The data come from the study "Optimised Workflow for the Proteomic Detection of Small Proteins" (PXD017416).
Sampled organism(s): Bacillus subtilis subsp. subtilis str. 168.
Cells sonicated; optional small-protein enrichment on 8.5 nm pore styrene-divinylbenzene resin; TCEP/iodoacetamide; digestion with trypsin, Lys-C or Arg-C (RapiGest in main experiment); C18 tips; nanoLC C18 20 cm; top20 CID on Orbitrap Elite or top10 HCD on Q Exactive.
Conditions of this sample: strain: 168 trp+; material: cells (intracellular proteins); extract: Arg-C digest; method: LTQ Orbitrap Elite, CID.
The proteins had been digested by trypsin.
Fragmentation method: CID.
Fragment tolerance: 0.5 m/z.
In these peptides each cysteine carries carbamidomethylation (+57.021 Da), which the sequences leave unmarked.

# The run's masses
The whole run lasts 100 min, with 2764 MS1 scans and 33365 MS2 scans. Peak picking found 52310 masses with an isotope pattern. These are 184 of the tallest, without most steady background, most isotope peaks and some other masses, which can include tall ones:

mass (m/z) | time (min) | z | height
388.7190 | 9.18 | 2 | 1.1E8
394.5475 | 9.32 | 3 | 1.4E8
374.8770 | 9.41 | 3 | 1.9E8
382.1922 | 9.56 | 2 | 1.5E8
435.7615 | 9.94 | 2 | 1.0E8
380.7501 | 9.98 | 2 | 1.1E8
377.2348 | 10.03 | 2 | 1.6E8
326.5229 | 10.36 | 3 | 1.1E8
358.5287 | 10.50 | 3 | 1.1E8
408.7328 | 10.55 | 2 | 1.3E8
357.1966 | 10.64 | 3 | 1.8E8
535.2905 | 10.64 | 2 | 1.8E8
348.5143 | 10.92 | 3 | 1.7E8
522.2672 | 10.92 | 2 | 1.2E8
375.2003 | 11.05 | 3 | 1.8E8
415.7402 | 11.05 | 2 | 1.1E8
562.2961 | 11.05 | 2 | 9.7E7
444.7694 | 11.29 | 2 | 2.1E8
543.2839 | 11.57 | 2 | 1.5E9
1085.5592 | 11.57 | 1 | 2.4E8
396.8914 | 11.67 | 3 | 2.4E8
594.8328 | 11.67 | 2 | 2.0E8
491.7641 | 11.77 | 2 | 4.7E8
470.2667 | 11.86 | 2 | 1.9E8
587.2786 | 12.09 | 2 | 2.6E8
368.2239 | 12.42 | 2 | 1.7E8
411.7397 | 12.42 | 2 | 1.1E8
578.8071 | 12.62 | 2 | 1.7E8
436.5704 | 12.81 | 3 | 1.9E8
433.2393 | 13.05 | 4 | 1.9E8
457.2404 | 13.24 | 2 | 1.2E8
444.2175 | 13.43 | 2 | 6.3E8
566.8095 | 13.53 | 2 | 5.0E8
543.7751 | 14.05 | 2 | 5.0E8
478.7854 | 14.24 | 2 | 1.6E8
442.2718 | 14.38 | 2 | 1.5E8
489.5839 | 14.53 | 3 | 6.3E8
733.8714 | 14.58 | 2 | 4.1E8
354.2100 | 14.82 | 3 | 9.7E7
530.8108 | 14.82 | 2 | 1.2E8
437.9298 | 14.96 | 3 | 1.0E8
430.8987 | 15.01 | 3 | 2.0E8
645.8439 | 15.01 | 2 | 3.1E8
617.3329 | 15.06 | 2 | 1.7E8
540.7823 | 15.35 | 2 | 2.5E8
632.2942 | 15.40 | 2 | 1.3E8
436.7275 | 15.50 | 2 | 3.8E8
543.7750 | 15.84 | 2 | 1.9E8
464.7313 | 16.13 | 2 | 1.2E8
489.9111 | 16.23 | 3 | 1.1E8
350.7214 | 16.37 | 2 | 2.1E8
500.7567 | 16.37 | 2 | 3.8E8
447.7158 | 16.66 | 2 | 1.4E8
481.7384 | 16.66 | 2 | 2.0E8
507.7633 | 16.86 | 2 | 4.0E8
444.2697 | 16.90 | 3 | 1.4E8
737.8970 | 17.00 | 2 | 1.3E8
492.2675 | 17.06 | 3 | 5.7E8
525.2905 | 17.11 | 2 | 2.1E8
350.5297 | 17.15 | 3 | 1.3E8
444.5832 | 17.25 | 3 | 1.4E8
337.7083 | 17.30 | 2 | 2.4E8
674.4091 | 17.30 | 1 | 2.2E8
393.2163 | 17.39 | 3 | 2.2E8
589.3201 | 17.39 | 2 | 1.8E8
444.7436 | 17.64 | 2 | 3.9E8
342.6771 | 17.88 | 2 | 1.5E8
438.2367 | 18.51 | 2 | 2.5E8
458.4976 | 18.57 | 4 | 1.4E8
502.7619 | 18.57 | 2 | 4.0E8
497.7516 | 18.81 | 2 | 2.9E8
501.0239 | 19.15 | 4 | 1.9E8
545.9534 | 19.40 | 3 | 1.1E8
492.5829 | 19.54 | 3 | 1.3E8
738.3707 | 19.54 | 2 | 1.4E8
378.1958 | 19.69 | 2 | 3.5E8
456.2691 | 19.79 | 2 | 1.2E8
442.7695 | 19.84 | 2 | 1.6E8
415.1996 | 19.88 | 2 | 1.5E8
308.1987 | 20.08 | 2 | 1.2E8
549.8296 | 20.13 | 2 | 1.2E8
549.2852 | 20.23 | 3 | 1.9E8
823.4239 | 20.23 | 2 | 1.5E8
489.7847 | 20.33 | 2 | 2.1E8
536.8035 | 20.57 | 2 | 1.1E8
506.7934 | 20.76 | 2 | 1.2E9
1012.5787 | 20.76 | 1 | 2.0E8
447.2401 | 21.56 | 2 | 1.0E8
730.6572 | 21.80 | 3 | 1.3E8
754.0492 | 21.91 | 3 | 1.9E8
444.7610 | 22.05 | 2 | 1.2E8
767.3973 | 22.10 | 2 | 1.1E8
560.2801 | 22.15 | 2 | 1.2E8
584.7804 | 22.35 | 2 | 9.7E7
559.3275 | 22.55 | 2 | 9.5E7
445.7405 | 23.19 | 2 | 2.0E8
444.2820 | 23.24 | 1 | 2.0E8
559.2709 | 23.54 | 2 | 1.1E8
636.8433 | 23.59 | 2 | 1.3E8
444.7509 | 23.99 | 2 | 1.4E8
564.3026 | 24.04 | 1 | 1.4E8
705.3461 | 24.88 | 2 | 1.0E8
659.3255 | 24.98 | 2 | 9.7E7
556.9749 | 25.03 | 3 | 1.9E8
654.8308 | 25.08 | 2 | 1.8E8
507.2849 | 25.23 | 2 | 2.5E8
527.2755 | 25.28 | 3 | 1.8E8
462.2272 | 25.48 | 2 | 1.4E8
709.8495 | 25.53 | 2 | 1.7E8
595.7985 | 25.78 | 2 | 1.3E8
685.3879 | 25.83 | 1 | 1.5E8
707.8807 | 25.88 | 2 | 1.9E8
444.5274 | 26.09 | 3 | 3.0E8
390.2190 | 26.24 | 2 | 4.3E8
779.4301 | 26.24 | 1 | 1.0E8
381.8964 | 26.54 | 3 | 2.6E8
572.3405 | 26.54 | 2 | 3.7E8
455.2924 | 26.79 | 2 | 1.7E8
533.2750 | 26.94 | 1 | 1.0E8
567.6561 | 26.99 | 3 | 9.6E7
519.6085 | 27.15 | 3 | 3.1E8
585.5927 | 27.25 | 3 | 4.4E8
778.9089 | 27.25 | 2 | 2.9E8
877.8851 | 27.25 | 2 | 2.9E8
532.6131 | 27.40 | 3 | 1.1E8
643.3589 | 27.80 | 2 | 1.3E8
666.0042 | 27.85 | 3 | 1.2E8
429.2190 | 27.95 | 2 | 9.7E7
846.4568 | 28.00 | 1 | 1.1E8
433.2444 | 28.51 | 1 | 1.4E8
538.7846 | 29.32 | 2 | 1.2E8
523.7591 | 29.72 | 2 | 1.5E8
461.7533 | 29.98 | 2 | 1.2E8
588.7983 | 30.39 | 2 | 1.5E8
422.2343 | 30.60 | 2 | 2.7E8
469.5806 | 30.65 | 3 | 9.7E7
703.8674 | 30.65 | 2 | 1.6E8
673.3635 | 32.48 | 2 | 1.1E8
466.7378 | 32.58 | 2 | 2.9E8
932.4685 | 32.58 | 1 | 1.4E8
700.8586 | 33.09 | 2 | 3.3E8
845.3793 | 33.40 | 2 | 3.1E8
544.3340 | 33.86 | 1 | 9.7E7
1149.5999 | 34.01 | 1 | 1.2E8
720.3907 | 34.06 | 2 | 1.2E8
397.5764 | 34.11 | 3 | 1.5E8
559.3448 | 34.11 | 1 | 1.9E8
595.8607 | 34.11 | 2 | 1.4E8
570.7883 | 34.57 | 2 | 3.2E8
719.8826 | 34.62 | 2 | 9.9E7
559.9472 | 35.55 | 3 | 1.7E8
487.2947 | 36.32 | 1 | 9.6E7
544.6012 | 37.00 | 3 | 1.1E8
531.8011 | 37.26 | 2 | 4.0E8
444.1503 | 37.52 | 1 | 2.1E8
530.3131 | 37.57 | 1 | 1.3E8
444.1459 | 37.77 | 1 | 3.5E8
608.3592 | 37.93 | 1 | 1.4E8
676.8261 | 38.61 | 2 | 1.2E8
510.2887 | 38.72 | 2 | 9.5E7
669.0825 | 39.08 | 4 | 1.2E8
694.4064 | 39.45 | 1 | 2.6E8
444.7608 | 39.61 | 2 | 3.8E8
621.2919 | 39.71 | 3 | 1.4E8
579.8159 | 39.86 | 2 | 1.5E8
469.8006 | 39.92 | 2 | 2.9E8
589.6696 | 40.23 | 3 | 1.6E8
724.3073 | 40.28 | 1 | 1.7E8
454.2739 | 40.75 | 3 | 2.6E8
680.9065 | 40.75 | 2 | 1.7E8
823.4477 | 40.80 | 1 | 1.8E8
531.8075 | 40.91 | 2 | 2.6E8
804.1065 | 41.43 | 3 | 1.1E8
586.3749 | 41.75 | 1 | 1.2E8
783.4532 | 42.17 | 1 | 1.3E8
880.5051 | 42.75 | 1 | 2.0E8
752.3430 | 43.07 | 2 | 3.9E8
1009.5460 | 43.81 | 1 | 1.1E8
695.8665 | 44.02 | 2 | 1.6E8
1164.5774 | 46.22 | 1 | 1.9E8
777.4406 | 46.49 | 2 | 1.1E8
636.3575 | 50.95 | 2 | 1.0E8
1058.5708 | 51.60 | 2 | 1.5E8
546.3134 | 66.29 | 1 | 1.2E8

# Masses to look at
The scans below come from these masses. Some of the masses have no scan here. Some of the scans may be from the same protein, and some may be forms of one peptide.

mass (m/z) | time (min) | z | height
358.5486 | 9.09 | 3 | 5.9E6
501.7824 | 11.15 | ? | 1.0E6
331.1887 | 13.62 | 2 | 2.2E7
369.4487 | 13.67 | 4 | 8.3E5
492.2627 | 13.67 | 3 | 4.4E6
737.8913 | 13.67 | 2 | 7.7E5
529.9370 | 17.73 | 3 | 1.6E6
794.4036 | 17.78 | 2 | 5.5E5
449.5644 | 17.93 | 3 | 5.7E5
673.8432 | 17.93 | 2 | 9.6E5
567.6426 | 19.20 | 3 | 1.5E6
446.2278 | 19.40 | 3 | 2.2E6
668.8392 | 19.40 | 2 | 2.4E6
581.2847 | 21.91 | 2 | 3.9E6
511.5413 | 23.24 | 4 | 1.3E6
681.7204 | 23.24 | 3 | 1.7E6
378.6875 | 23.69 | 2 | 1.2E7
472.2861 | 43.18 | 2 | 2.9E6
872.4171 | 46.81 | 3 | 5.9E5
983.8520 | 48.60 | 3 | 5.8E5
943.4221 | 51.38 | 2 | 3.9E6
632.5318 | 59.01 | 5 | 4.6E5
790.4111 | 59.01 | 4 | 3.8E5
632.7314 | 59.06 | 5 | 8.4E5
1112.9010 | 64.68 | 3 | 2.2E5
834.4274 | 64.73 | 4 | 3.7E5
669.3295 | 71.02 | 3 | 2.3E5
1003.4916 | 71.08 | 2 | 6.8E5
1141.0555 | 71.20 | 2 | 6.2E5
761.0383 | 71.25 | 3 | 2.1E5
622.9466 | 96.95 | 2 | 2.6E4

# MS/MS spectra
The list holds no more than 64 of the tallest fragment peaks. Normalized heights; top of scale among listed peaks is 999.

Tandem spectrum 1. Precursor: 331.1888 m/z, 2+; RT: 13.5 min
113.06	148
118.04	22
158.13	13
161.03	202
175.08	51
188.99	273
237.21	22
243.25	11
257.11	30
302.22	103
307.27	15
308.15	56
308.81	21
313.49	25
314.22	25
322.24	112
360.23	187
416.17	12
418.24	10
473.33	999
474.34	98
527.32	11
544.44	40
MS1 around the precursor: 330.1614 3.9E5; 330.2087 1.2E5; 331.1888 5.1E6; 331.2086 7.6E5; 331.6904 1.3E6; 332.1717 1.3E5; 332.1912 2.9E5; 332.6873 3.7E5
Proposed sequence: TSIGGAR (medium)
Peak assignments:
161.03 a2
175.08 y1
188.99 b2
237.21 y5++
302.22 b3
322.24 parent-H2O++
360.23 y4
416.17 b5
473.33 y5
474.34 y5 M+1

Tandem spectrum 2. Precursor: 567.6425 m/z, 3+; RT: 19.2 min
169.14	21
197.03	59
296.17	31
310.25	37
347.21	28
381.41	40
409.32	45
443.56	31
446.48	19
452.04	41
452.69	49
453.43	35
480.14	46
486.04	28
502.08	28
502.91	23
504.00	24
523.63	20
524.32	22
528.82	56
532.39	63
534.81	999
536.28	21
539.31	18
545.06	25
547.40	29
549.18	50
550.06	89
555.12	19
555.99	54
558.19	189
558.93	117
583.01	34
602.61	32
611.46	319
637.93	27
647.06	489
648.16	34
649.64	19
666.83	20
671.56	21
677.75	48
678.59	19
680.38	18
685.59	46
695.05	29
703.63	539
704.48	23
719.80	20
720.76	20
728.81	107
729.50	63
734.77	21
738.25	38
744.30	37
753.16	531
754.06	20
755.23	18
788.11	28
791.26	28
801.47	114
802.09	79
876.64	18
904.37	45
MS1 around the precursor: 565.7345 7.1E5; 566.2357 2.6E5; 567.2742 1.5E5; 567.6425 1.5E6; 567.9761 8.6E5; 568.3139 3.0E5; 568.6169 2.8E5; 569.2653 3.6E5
Proposed sequence: VPVIAGTGSNNTKDSIK (high)
Peak assignments:
169.14 a2
197.03 b2
296.17 b3
347.21 y3
409.32 b4
480.14 b5
532.39 y10++
534.81 y16+++
611.46 y12++
647.06 y13++
677.75 b14++
703.63 y14++
753.16 y15++
801.47 y16++

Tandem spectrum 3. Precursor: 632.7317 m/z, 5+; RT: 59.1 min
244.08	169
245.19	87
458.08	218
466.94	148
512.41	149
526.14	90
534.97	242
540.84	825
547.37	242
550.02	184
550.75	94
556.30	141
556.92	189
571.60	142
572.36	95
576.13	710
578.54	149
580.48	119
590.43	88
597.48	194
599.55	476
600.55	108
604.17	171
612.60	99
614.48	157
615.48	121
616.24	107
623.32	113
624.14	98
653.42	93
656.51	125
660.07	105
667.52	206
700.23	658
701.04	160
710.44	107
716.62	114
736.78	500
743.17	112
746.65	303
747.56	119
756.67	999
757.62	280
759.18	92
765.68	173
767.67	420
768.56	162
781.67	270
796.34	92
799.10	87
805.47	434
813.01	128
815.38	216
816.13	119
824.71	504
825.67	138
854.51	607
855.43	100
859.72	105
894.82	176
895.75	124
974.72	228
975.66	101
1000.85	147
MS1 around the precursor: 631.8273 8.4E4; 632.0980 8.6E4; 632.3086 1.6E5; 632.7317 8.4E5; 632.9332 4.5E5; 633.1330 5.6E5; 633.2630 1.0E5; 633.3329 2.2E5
Proposed sequence: TDKKNETDVKPDYIISSLHDLFPILEK isolated at M+1 (low); TDKKN[Deamidated]ETDVKPDYIISSLHDLFPILEK (very low)
The 1 Da shift has two readings: isotope or deamidation.
Peak assignments, taking the likeliest candidate:
466.94 b8++
580.48 b10++
599.55 y5
600.55 y5 M+1
700.23 y12++
716.62 b6
746.65 y6
747.56 y6 M+1
756.67 y13++
767.67 b20+++ or b13++
805.47 b21+++
813.01 y14++
824.71 b14++
854.51 b22+++
859.72 y7
894.82 y15++
974.72 y8
975.66 y8 M+1
1000.85 y17++

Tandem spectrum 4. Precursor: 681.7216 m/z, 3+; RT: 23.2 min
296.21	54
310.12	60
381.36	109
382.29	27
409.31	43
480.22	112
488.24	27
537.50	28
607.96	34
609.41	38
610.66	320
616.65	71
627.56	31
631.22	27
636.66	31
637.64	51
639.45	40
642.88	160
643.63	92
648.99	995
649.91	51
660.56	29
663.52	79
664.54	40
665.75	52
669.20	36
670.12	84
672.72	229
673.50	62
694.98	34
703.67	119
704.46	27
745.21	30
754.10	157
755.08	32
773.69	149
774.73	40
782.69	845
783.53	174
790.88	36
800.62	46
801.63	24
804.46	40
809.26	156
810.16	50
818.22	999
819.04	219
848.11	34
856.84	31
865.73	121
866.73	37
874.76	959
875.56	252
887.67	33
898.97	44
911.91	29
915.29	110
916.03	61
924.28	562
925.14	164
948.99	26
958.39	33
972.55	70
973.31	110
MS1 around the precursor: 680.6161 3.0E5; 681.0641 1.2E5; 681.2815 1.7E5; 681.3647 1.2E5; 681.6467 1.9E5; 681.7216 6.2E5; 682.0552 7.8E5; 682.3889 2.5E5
Relative to scan 2, this peptide measures about 342.24 Da heavier. The peaks in common include that scan's b3, b4 and b5. Shifted by that mass, divided by the ion's charge: scan 2's y10++ to 703.67 (y13++ here), y12++ to 782.69 (y15++ here), y13++ to 818.22 (y16++ here), y14++ to 874.76 (y17++ here), y15++ to 924.28 (y18++ here).
Proposed sequence: VPVIAGTGSNNTKDSIKLTK (high)
Peak assignments:
296.21 b3
381.36 a4
409.31 b4
480.22 b5
648.99 y19+++
703.67 y13++
754.10 y14++
782.69 y15++
804.46 y7
818.22 y16++
874.76 y17++
924.28 y18++
948.99 b19++
972.55 y19++

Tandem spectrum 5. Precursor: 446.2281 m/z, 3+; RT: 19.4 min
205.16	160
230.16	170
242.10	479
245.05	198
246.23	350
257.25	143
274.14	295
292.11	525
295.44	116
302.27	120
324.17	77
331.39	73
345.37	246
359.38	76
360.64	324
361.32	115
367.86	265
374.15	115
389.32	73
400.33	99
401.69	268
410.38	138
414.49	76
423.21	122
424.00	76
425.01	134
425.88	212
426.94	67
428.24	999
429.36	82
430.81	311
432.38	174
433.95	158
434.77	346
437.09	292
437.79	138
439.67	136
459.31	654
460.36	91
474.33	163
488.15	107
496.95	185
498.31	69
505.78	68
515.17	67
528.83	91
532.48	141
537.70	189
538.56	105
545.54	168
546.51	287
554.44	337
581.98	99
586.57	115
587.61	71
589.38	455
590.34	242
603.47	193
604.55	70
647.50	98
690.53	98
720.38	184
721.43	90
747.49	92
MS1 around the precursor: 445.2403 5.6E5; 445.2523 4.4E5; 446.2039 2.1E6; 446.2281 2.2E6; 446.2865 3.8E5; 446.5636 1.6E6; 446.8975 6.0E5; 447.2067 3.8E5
Proposed sequence: MDQVFIEEVVK (low)
Peak assignments:
246.23 y2
302.27 y5++ or b5-H2O++
345.37 y3
367.86 b6++
432.38 y7++ or b7++
474.33 y4 or b4
496.95 b8++
603.47 y5 or y10++

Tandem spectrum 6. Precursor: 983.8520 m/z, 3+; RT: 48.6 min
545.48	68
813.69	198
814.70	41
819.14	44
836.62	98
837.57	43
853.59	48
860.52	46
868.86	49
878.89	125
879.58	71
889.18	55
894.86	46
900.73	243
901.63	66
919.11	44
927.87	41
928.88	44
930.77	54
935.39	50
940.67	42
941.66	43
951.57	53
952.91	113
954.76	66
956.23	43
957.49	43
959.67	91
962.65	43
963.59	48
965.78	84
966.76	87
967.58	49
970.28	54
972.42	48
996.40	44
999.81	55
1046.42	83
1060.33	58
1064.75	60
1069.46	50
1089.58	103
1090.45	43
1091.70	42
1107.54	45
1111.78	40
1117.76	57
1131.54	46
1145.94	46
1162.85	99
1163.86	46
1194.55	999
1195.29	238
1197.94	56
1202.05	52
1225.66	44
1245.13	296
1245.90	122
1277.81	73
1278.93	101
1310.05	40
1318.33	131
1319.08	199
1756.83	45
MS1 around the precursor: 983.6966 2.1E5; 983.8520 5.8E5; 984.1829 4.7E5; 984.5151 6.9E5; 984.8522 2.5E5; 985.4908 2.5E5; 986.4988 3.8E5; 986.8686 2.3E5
Proposed sequence: AGGEFTPLSVSGASLKGIDYVSPVASAQIK (high)
Peak assignments:
545.48 b6-H2O
813.69 y8
814.70 y8 M+1
860.52 b9
894.86 b19++
900.73 y9
901.63 y9 M+1
952.91 y19++
959.67 b10
996.40 y20++
999.81 y10
1069.46 b22++
1089.58 y22++
1117.76 b23++
1145.94 y23++
1162.85 y11
1163.86 y11 M+1
1194.55 y24++
1245.13 y25++
1277.81 y12
1318.33 y26++

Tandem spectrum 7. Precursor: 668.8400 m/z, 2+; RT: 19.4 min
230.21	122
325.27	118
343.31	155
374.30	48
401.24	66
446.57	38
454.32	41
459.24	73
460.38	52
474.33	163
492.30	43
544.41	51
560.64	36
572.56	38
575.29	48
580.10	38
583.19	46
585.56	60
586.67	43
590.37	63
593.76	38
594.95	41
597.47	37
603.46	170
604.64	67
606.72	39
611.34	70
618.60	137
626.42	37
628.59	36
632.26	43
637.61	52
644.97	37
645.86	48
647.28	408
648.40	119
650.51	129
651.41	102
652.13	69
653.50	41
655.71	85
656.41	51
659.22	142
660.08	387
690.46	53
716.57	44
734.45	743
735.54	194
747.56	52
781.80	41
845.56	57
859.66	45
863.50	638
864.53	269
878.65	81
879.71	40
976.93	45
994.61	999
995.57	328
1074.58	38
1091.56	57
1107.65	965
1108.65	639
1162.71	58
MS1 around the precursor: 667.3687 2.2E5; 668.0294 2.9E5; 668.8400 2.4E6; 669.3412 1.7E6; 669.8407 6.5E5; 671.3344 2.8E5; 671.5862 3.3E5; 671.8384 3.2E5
Proposed sequence: MDQVFIEEVVK (fairly high)
Peak assignments:
474.33 b4 or y4
603.46 y5
604.64 y5 M+1
660.08 parent-H2O++
734.45 b6
735.54 b6 M+1
863.50 y7 or b7
1074.58 b9-NH3
1091.56 b9
1162.71 a10

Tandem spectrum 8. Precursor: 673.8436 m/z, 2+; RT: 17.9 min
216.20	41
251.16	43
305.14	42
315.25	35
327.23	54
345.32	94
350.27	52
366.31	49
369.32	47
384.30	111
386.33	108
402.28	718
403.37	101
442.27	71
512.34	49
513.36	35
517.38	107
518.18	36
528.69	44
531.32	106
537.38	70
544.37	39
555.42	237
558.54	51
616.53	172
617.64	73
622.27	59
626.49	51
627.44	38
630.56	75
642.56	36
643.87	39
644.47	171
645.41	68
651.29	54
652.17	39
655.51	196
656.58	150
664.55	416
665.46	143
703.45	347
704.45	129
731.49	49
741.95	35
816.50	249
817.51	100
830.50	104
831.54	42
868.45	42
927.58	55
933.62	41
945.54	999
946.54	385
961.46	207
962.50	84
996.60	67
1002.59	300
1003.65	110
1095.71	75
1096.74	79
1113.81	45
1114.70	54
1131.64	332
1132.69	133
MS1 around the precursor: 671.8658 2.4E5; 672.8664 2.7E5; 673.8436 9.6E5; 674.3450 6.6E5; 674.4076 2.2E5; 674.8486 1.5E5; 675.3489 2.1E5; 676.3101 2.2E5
Proposed sequence: SKEGEISVDPTGK (high)
Peak assignments:
216.20 b2
305.14 y3
327.23 b3-H2O
345.32 b3
384.30 b4-H2O or y4-H2O
402.28 y4 or b4
517.38 y5
531.32 b5
616.53 y6
617.64 y6 M+1
626.49 b6-H2O
630.56 y12++
644.47 b6
645.41 b6 M+1
664.55 parent-H2O++
703.45 y7
704.45 y7 M+1
731.49 b7
816.50 y8
817.51 y8 M+1
830.50 b8
831.54 b8 M+1
945.54 y9
946.54 y9 M+1
1002.59 y10
1003.65 y10 M+1
1131.64 y11
1132.69 y11 M+1

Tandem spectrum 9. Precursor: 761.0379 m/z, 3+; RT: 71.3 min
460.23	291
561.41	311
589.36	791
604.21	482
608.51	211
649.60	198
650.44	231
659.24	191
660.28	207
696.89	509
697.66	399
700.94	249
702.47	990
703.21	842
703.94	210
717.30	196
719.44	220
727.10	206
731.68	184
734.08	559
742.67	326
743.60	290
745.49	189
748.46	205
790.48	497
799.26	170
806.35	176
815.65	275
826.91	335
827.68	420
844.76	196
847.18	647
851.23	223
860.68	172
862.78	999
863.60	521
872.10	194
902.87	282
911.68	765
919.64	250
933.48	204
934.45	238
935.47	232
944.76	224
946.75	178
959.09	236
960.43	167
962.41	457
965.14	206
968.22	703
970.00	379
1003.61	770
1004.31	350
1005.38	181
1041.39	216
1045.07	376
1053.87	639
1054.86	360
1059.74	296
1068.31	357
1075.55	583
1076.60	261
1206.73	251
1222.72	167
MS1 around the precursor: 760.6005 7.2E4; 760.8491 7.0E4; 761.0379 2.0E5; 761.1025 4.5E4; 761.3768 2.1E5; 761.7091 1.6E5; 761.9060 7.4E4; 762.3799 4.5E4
Proposed sequence: FQSQIDDQIFDELLELAEK (high)
Peak assignments:
460.23 y4
589.36 y5
604.21 y10++ or b5
660.28 y11++ or b11-H2O++
702.47 y6
719.44 b6
734.08 b12++
790.48 b13++
815.65 y7
847.18 b14++
911.68 b15++
934.45 a8
959.09 b16-H2O++
962.41 b8
968.22 b16++
1003.61 y17++ or b17++
1068.31 b18++
1075.55 b9
1076.60 b9 M+1
1206.73 y10
1222.72 b10

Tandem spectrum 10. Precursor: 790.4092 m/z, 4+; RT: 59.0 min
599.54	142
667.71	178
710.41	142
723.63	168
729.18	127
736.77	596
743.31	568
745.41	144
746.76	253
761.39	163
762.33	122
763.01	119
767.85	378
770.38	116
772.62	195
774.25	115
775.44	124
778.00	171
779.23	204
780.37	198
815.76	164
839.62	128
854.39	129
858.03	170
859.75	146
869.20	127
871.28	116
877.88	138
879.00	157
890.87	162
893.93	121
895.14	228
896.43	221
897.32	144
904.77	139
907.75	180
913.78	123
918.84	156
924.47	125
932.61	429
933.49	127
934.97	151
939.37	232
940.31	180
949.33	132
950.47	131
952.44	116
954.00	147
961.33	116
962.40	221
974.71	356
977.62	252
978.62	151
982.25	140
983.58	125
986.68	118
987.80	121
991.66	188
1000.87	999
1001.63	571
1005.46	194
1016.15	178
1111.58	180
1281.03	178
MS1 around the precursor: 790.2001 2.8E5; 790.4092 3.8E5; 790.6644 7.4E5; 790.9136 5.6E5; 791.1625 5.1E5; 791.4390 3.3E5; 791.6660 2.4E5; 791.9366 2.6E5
Proposed sequence: TDKKNETDVKPDYIISSLHDLFPILEK (high)
Peak assignments:
599.54 y5
743.31 y19+++
746.76 y6
767.85 b20+++ or b13++
859.75 y7
932.61 b8
933.49 b8 M+1
952.44 y16++
974.71 y8
1000.87 y17++
1111.58 y9
1281.03 b22++

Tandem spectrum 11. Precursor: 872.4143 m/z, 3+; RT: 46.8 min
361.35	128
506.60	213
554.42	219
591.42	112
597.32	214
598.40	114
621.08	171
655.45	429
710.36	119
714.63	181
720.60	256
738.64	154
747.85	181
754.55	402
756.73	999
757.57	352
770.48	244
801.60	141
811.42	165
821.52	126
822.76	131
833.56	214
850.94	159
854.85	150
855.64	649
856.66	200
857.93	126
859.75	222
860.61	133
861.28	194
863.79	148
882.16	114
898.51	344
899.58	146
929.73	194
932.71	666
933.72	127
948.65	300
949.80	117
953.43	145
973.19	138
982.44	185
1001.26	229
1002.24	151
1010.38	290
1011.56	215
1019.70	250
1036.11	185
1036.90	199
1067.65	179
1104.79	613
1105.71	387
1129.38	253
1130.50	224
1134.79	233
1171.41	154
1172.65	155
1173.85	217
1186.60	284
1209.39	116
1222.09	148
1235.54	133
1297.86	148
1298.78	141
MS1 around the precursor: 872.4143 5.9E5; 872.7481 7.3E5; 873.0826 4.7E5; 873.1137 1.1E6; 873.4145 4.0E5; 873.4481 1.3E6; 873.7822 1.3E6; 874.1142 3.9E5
Proposed sequence: AAGTTTVKNFLPGADCLSTIDCFR (fairly high)
Peak assignments:
597.32 y4
621.08 b13-H2O++
710.36 y5
756.73 y13++
811.42 y6
859.75 b17++
898.51 y7
899.58 y7 M+1
953.43 b19++
1001.26 b20-H2O++
1010.38 b20++
1067.65 b21++
1104.79 b11
1105.71 b11 M+1
1171.41 y9

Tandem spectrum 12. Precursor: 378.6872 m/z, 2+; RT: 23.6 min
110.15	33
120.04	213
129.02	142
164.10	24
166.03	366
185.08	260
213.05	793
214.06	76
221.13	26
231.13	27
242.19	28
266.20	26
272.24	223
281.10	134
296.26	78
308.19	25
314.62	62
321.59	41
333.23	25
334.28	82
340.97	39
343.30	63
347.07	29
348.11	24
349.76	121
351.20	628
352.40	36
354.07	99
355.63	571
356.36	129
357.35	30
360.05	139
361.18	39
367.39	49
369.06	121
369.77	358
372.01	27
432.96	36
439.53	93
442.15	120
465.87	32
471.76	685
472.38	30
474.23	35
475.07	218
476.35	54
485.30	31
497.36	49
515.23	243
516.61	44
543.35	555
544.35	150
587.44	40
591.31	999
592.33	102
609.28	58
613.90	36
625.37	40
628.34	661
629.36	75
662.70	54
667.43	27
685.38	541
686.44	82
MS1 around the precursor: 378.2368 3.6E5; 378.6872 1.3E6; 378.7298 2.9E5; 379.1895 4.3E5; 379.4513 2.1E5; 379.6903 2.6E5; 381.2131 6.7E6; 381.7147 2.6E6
Proposed sequence: unassigned

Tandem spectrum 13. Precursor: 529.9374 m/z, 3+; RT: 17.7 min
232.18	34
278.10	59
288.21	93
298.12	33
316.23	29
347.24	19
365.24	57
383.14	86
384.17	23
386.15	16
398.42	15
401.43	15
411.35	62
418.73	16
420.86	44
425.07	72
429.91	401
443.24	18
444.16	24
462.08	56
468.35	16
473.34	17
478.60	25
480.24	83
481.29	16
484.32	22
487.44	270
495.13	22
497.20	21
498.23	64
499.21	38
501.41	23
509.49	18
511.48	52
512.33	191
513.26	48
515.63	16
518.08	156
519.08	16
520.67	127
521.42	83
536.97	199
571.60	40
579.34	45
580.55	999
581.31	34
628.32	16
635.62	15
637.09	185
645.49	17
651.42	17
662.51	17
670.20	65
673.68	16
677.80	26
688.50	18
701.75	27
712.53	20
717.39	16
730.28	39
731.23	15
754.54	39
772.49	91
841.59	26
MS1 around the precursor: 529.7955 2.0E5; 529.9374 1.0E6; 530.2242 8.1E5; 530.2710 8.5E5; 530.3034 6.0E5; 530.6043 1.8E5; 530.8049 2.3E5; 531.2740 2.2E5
Proposed sequence: EGEISVDPTGKKN[Deamidated]GR (fairly high)
Peak assignments:
232.18 y2
288.21 a3
298.12 b3-H2O
316.23 b3
429.91 y8++
487.44 y9++
498.23 b5-H2O
536.97 y10++
580.55 y11++
637.09 y12++
730.28 b7
731.23 b7 M+1

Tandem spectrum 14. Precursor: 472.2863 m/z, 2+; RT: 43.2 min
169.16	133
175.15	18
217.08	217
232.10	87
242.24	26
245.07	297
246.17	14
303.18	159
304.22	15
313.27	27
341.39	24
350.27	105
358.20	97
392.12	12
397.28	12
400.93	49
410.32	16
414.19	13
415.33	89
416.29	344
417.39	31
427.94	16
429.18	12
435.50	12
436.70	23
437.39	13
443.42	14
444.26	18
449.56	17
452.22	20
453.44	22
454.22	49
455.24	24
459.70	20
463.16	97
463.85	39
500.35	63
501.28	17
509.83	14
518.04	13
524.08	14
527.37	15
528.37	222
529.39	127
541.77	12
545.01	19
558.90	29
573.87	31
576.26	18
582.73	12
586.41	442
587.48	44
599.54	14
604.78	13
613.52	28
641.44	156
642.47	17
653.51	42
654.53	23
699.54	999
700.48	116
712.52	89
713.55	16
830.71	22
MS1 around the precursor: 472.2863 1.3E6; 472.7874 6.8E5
Proposed sequence: LMLGILAGR (high)
Peak assignments:
217.08 a2
232.10 y2
245.07 b2
303.18 y3
350.27 y7++
358.20 b3
415.33 b4
416.29 y4
417.39 y4 M+1
463.16 parent-H2O++
500.35 a5
528.37 b5
529.39 y5
586.41 y6
587.48 y6 M+1
613.52 a6
641.44 b6
642.47 b6 M+1
699.54 y7
700.48 y7 M+1
712.52 b7
713.55 b7 M+1

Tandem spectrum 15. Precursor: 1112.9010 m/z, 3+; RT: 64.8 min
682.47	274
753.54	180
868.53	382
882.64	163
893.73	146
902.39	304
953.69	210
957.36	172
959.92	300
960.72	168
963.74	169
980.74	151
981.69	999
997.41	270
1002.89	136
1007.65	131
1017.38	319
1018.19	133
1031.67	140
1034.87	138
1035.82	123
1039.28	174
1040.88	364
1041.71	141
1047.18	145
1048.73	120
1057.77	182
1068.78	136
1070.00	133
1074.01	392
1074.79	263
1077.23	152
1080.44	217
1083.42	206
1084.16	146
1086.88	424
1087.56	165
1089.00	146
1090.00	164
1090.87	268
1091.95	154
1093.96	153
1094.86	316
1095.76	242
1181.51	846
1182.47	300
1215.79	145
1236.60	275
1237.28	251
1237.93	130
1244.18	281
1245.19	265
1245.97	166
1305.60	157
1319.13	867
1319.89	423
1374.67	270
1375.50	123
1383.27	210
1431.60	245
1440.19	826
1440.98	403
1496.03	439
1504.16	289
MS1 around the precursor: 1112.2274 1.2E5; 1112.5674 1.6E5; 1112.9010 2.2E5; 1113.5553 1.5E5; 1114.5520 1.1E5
Proposed sequence: NTLQNQFQSQIDDQ[Deamidated]IFDELLELAEKVKK isolated at M+1 (medium)
Peak assignments:
902.39 y15++
957.36 b8-NH3
959.92 y16++
1017.38 y17++
1040.88 y26+++
1057.77 y9
1074.01 y18++
1083.42 b18++
1181.51 y20++
1319.13 y22++
1383.27 y23++
1440.19 y24++
1504.16 y25++

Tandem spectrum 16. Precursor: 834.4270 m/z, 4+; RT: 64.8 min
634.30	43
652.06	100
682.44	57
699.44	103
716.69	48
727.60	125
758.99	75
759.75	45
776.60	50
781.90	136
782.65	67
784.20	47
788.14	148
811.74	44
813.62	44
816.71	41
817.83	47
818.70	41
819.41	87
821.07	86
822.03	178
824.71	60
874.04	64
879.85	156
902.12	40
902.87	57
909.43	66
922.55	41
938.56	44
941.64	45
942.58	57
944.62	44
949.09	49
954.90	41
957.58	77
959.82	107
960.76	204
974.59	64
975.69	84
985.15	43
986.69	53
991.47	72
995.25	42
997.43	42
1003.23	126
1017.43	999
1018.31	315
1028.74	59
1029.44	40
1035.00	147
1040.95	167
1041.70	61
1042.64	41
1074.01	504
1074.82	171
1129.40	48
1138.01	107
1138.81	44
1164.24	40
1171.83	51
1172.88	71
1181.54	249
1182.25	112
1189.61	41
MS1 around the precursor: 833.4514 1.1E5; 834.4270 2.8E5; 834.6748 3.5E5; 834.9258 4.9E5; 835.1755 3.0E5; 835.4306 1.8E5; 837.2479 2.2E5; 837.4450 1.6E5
Proposed sequence: NTLQNQFQSQIDDQIFDELLELAEKVKK (fairly high)
Peak assignments:
652.06 b11++
699.44 b6
788.14 y20+++
822.03 b14-H2O++
879.85 y22+++
944.62 y8
959.82 y16++
974.59 b8
1003.23 y25+++
1017.43 y17++
1074.01 y18++ or b18-H2O++
1138.01 y19++
1181.54 y20++
1189.61 b10

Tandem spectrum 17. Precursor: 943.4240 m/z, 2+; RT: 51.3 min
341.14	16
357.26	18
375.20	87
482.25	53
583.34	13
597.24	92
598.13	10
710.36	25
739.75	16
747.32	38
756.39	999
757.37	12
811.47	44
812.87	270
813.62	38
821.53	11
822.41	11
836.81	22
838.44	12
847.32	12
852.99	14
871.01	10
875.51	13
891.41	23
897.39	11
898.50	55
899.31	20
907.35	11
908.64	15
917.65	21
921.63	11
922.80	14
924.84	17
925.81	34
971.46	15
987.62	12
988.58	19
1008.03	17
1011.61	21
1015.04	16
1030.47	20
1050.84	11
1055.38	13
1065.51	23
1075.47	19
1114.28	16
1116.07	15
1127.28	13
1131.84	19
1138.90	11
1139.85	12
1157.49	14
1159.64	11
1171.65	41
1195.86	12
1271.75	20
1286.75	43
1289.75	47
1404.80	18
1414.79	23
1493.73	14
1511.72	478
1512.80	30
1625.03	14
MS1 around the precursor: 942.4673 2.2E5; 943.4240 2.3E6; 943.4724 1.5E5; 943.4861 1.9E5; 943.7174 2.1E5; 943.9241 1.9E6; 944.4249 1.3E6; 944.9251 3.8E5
Relative to scan 11, this peptide measures about 729.39 Da lighter. The peaks in common include that scan's y4, y5, y6, y7, y9 and y13++. Moved by the same mass: scan 11's b11 to 375.20 (b3 here).
Proposed sequence: NFLPGADCLSTIDCFR (high)
Peak assignments:
375.20 b3
482.25 y3
597.24 y4
598.13 y4 M+1
710.36 y5
747.32 y13-H2O++
756.39 y13++
811.47 y6
812.87 y14++
898.50 y7
899.31 y7 M+1
988.58 b9
1011.61 y8
1171.65 y9
1271.75 b12-H2O
1286.75 y10
1289.75 b12
1414.79 y12
1511.72 y13
1512.80 y13 M+1

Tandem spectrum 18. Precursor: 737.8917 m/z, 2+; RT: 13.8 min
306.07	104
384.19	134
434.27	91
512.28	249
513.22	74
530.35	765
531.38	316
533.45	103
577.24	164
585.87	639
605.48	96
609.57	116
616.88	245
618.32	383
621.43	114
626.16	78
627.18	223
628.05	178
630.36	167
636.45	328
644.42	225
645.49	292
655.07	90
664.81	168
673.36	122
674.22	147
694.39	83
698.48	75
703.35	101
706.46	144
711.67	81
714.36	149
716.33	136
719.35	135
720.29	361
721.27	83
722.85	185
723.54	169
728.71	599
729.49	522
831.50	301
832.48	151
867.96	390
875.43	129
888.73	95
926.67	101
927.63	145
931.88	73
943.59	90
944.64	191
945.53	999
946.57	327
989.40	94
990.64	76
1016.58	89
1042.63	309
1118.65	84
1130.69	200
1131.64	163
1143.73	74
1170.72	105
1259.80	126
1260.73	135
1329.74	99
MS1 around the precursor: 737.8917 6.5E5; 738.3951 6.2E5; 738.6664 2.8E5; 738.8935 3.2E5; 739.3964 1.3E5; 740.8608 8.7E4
Against scan 8, the neutral mass is about 128.10 Da heavier. Recurring here: scan 8's b6. Shifted by that mass: scan 8's y5 to 645.49 (y6 here), y7 to 831.50 (y8 here), y8 to 944.64 (y9 here), y10 to 1130.69 (y11 here), y11 to 1259.80 (y12 here).
Proposed sequence: SKEGEISVDPTGKK (high)
Peak assignments:
384.19 b4-H2O
530.35 y5
630.36 y12++
644.42 b6
645.49 y6
694.39 y13++
714.36 b7-NH3
728.71 parent-H2O++
831.50 y8
832.48 y8 M+1
944.64 y9
945.53 b9
946.57 b9 M+1
1042.63 b10
1130.69 y11
1131.64 y11 M+1
1143.73 b11
1259.80 y12

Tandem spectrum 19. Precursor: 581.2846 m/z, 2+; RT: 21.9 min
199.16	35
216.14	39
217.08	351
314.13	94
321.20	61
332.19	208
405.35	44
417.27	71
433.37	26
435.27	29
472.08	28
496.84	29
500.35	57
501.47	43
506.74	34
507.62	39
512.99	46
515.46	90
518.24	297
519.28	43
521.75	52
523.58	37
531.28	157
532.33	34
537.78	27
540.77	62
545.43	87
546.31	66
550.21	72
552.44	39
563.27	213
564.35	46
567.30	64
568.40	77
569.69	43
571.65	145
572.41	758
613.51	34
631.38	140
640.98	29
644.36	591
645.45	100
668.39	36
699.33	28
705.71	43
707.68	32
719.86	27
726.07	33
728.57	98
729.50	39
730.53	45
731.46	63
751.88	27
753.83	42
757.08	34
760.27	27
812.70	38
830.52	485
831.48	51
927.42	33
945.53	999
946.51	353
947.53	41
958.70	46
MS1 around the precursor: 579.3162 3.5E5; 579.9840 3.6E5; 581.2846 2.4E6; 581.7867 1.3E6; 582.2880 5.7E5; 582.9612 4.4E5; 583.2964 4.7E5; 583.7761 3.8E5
Compared with scan 8, this peptide measures about 185.12 Da lighter. The peaks in common include scan 8's b2, b5, b6, b7 and b8. Moved by the same mass, divided by the ion's charge: that scan's y5 to 332.19 (y3 here), y7 to 518.24 (y5 here), y8 to 631.38 (y6 here), y11 to 946.51 (y9 here), y12++ to 537.78 (y10++ here).
Proposed sequence: SKEGEISVDPT (high)
Peak assignments:
216.14 b2
217.08 y2
314.13 y3-H2O
332.19 y3
500.35 y5-H2O
518.24 y5
519.28 y5 M+1
531.28 b5
532.33 b5 M+1
537.78 y10++
572.41 parent-H2O++
631.38 y6
644.36 b6
645.45 b6 M+1
731.46 b7
830.52 b8
831.48 b8 M+1
927.42 b9-H2O
945.53 b9
946.51 y9
947.53 y9 M+1

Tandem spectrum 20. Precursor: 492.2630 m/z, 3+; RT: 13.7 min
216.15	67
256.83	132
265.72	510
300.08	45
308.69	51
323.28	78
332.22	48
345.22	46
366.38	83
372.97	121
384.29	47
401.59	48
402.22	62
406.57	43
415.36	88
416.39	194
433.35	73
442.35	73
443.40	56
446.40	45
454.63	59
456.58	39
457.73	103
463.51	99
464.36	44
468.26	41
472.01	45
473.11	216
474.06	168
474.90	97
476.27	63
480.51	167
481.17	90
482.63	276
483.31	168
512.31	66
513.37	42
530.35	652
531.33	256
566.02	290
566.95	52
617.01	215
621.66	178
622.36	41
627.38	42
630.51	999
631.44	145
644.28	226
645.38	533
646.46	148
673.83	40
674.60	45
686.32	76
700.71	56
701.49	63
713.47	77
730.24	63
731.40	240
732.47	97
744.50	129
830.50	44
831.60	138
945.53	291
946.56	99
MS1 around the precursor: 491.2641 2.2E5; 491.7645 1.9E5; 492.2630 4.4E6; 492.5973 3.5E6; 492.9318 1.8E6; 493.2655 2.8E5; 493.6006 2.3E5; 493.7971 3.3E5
The same neutral mass as scan 18, at another charge and at about the same time. The peaks in common include scan 18's b6, b9, y5, y6, y8 and y12++.
Proposed sequence: SKEGEISVDPTGKK (high)
Peak assignments:
216.15 b2
265.72 y5++
332.22 y3
345.22 b3
366.38 b7++
372.97 y7++
384.29 b4-H2O
402.22 b4
415.36 y4-H2O
433.35 y4
473.11 y9++ or b9++
530.35 y5
566.02 y11++
630.51 y12++
644.28 b6
645.38 y6
646.46 y6 M+1
731.40 b7
732.47 b7 M+1
744.50 y7
830.50 b8
831.60 y8
945.53 b9
946.56 b9 M+1

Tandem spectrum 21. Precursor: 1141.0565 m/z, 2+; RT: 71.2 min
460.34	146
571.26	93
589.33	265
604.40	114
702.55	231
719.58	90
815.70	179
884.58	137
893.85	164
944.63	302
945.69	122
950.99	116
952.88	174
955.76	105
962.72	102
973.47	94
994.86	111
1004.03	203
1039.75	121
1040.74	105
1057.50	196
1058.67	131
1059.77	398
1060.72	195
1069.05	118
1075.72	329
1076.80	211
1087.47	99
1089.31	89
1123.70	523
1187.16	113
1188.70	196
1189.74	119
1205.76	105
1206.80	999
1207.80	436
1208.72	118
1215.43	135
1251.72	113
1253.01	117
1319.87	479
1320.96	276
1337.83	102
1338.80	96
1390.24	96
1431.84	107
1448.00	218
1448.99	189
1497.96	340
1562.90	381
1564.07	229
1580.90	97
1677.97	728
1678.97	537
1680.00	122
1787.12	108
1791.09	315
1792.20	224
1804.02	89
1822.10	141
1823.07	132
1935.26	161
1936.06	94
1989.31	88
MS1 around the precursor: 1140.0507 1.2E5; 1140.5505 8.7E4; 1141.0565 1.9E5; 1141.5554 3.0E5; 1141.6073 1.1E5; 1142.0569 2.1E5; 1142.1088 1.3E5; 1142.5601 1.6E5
Same neutral mass as scan 9, at another charge and at about the same time. The peaks in common include scan 9's b6, b8, b9, y4, y5, y6, y7 and y10.
Proposed sequence: FQSQIDDQIFDELLELAEK (high)
Peak assignments:
460.34 y4
589.33 y5
604.40 b5
702.55 y6
719.58 b6
815.70 y7
944.63 y8
945.69 y8 M+1
962.72 b8
1059.77 y9
1060.72 y9 M+1
1075.72 b9
1076.80 b9 M+1
1205.76 b10-NH3
1206.80 y10
1207.80 y10 M+1
1319.87 y11
1320.96 y11 M+1
1337.83 b11
1338.80 b11 M+1
1448.00 y12
1448.99 y12 M+1
1562.90 y13
1564.07 y13 M+1
1677.97 y14
1678.97 y14 M+1
1791.09 y15
1792.20 y15 M+1
1804.02 b15-H2O
1822.10 b15
1823.07 b15 M+1

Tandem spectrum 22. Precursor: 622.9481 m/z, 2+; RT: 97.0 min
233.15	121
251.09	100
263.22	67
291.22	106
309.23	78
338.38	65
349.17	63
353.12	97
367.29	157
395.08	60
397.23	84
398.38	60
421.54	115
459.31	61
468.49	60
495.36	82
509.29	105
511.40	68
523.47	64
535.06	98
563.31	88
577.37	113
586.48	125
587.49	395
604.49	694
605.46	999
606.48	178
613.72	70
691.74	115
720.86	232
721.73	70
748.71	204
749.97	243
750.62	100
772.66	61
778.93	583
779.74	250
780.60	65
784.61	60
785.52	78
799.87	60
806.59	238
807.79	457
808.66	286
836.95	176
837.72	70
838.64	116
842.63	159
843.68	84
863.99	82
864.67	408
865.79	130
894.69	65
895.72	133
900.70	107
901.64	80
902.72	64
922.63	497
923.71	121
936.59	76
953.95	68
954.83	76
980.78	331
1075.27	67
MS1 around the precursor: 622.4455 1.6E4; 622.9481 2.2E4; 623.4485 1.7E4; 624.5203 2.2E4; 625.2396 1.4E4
Proposed sequence: no peptide assigned

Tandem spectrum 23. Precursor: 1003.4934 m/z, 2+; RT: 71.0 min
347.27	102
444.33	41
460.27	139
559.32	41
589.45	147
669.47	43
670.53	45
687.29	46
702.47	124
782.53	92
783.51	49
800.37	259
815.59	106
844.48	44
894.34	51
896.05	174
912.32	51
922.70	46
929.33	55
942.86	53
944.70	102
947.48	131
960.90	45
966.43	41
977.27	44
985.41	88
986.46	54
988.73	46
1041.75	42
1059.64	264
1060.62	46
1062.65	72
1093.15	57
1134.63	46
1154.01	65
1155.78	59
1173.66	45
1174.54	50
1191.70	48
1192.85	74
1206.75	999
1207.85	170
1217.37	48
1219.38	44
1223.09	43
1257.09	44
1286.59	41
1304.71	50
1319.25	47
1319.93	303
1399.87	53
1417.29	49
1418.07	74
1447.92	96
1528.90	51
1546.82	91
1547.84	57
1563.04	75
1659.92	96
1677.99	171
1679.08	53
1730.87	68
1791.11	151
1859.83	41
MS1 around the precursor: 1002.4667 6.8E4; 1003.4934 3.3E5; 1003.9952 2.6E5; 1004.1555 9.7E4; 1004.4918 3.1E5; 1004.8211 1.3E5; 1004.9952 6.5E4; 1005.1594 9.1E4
Compared with scan 9, the neutral mass is about 275.12 Da lighter. Shared peaks include that scan's y4, y5, y6, y7 and y10. Shifted by that mass: that scan's b6 to 444.33 (b4 here), b8 to 687.29 (b6 here), b9 to 800.37 (b7 here), b10 to 947.48 (b8 here).
Proposed sequence: SQIDDQIFDELLELAEK (high)
Peak assignments:
347.27 y3
444.33 b4
460.27 y4
559.32 b5
589.45 y5
669.47 b6-H2O
670.53 b6-NH3
687.29 b6
702.47 y6
782.53 b7-H2O
800.37 b7
815.59 y7
896.05 y15++
944.70 y8
947.48 b8
1041.75 y9-H2O
1059.64 y9
1060.62 y9 M+1
1062.65 b9
1173.66 b10-H2O
1174.54 b10-NH3
1191.70 b10
1206.75 y10
1207.85 y10 M+1
1286.59 b11-H2O
1304.71 b11
1319.93 y11
1399.87 b12-H2O
1447.92 y12
1528.90 b13-H2O
1546.82 b13
1547.84 b13 M+1
1563.04 y13
1659.92 b14
1677.99 y14
1679.08 y14 M+1
1730.87 b15
1791.11 y15
1859.83 b16

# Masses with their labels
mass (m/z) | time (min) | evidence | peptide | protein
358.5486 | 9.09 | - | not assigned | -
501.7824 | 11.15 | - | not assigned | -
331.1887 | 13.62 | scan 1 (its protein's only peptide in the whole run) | TSIGGAR (uncertain) | 6-phospho-beta-glucosidase (V9XM14), if the peptide is right (rests on one peptide)
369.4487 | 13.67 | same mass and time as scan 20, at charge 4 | SKEGEISVDPTGKK | ylxR
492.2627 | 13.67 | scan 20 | SKEGEISVDPTGKK | ylxR
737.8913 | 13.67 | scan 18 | SKEGEISVDPTGKK | ylxR
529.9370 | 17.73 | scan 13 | EGEISVDPTGKKN[Deamidated]GR | ylxR
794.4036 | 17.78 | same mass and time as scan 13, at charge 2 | EGEISVDPTGKKN[Deamidated]GR | ylxR
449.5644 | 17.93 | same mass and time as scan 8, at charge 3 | SKEGEISVDPTGK | ylxR
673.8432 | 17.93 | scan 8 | SKEGEISVDPTGK | ylxR
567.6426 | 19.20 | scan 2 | VPVIAGTGSNNTKDSIK | dapA
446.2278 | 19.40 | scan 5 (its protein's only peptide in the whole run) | MDQVFIEEVVK (uncertain) | yvrJ, if the peptide is right (rests on one peptide)
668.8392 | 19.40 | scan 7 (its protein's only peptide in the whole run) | MDQVFIEEVVK | yvrJ (rests on one peptide)
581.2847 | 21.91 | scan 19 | SKEGEISVDPT | ylxR
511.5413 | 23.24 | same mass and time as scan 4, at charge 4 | VPVIAGTGSNNTKDSIKLTK | dapA
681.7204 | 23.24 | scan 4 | VPVIAGTGSNNTKDSIKLTK | dapA
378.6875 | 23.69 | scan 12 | not assigned | -
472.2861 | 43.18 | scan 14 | LMLGILAGR | aroA
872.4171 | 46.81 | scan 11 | AAGTTTVKNFLPGADCLSTIDCFR | aroA
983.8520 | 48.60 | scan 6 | AGGEFTPLSVSGASLKGIDYVSPVASAQIK | aroA
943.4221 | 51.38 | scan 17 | NFLPGADCLSTIDCFR | aroA
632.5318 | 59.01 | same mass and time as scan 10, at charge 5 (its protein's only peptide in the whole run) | TDKKNETDVKPDYIISSLHDLFPILEK | serB (rests on one peptide)
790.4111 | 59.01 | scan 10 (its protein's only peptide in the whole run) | TDKKNETDVKPDYIISSLHDLFPILEK | serB (rests on one peptide)
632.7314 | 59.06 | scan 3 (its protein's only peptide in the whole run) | TDKKNETDVKPDYIISSLHDLFPILEK isolated at M+1 (uncertain) | serB, if the peptide is right (rests on one peptide)
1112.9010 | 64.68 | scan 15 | NTLQNQFQSQIDDQ[Deamidated]IFDELLELAEKVKK isolated at M+1 (uncertain) | ylxR, if the peptide is right
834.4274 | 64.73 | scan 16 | NTLQNQFQSQIDDQIFDELLELAEKVKK | ylxR
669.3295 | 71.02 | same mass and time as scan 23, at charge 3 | SQIDDQIFDELLELAEK | ylxR
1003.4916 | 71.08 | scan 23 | SQIDDQIFDELLELAEK | ylxR
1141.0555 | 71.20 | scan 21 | FQSQIDDQIFDELLELAEK | ylxR
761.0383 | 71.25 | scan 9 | FQSQIDDQIFDELLELAEK | ylxR
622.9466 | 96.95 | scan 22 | not assigned | -

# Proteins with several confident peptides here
- Scans 2 and 4: 2 peptides of 4-hydroxy-tetrahydrodipicolinate synthase (dapA, Q04796). These scans cover residues 72-91 of its 290 residues.
- Scans 6, 11, 14 and 17: 4 peptides of 3-phosphoshikimate 1-carboxyvinyltransferase (aroA, P20691). These scans cover residues 32-55, 96-104 and 139-168 of its 428 residues.
- Scans 8, 9, 13, 16, 18, 19, 20, 21 and 23: 7 peptides of Uncharacterized protein YlxR (ylxR, P32728). These scans cover residues 30-46 and 64-91 of its 91 residues. Scan 15 may belong here too.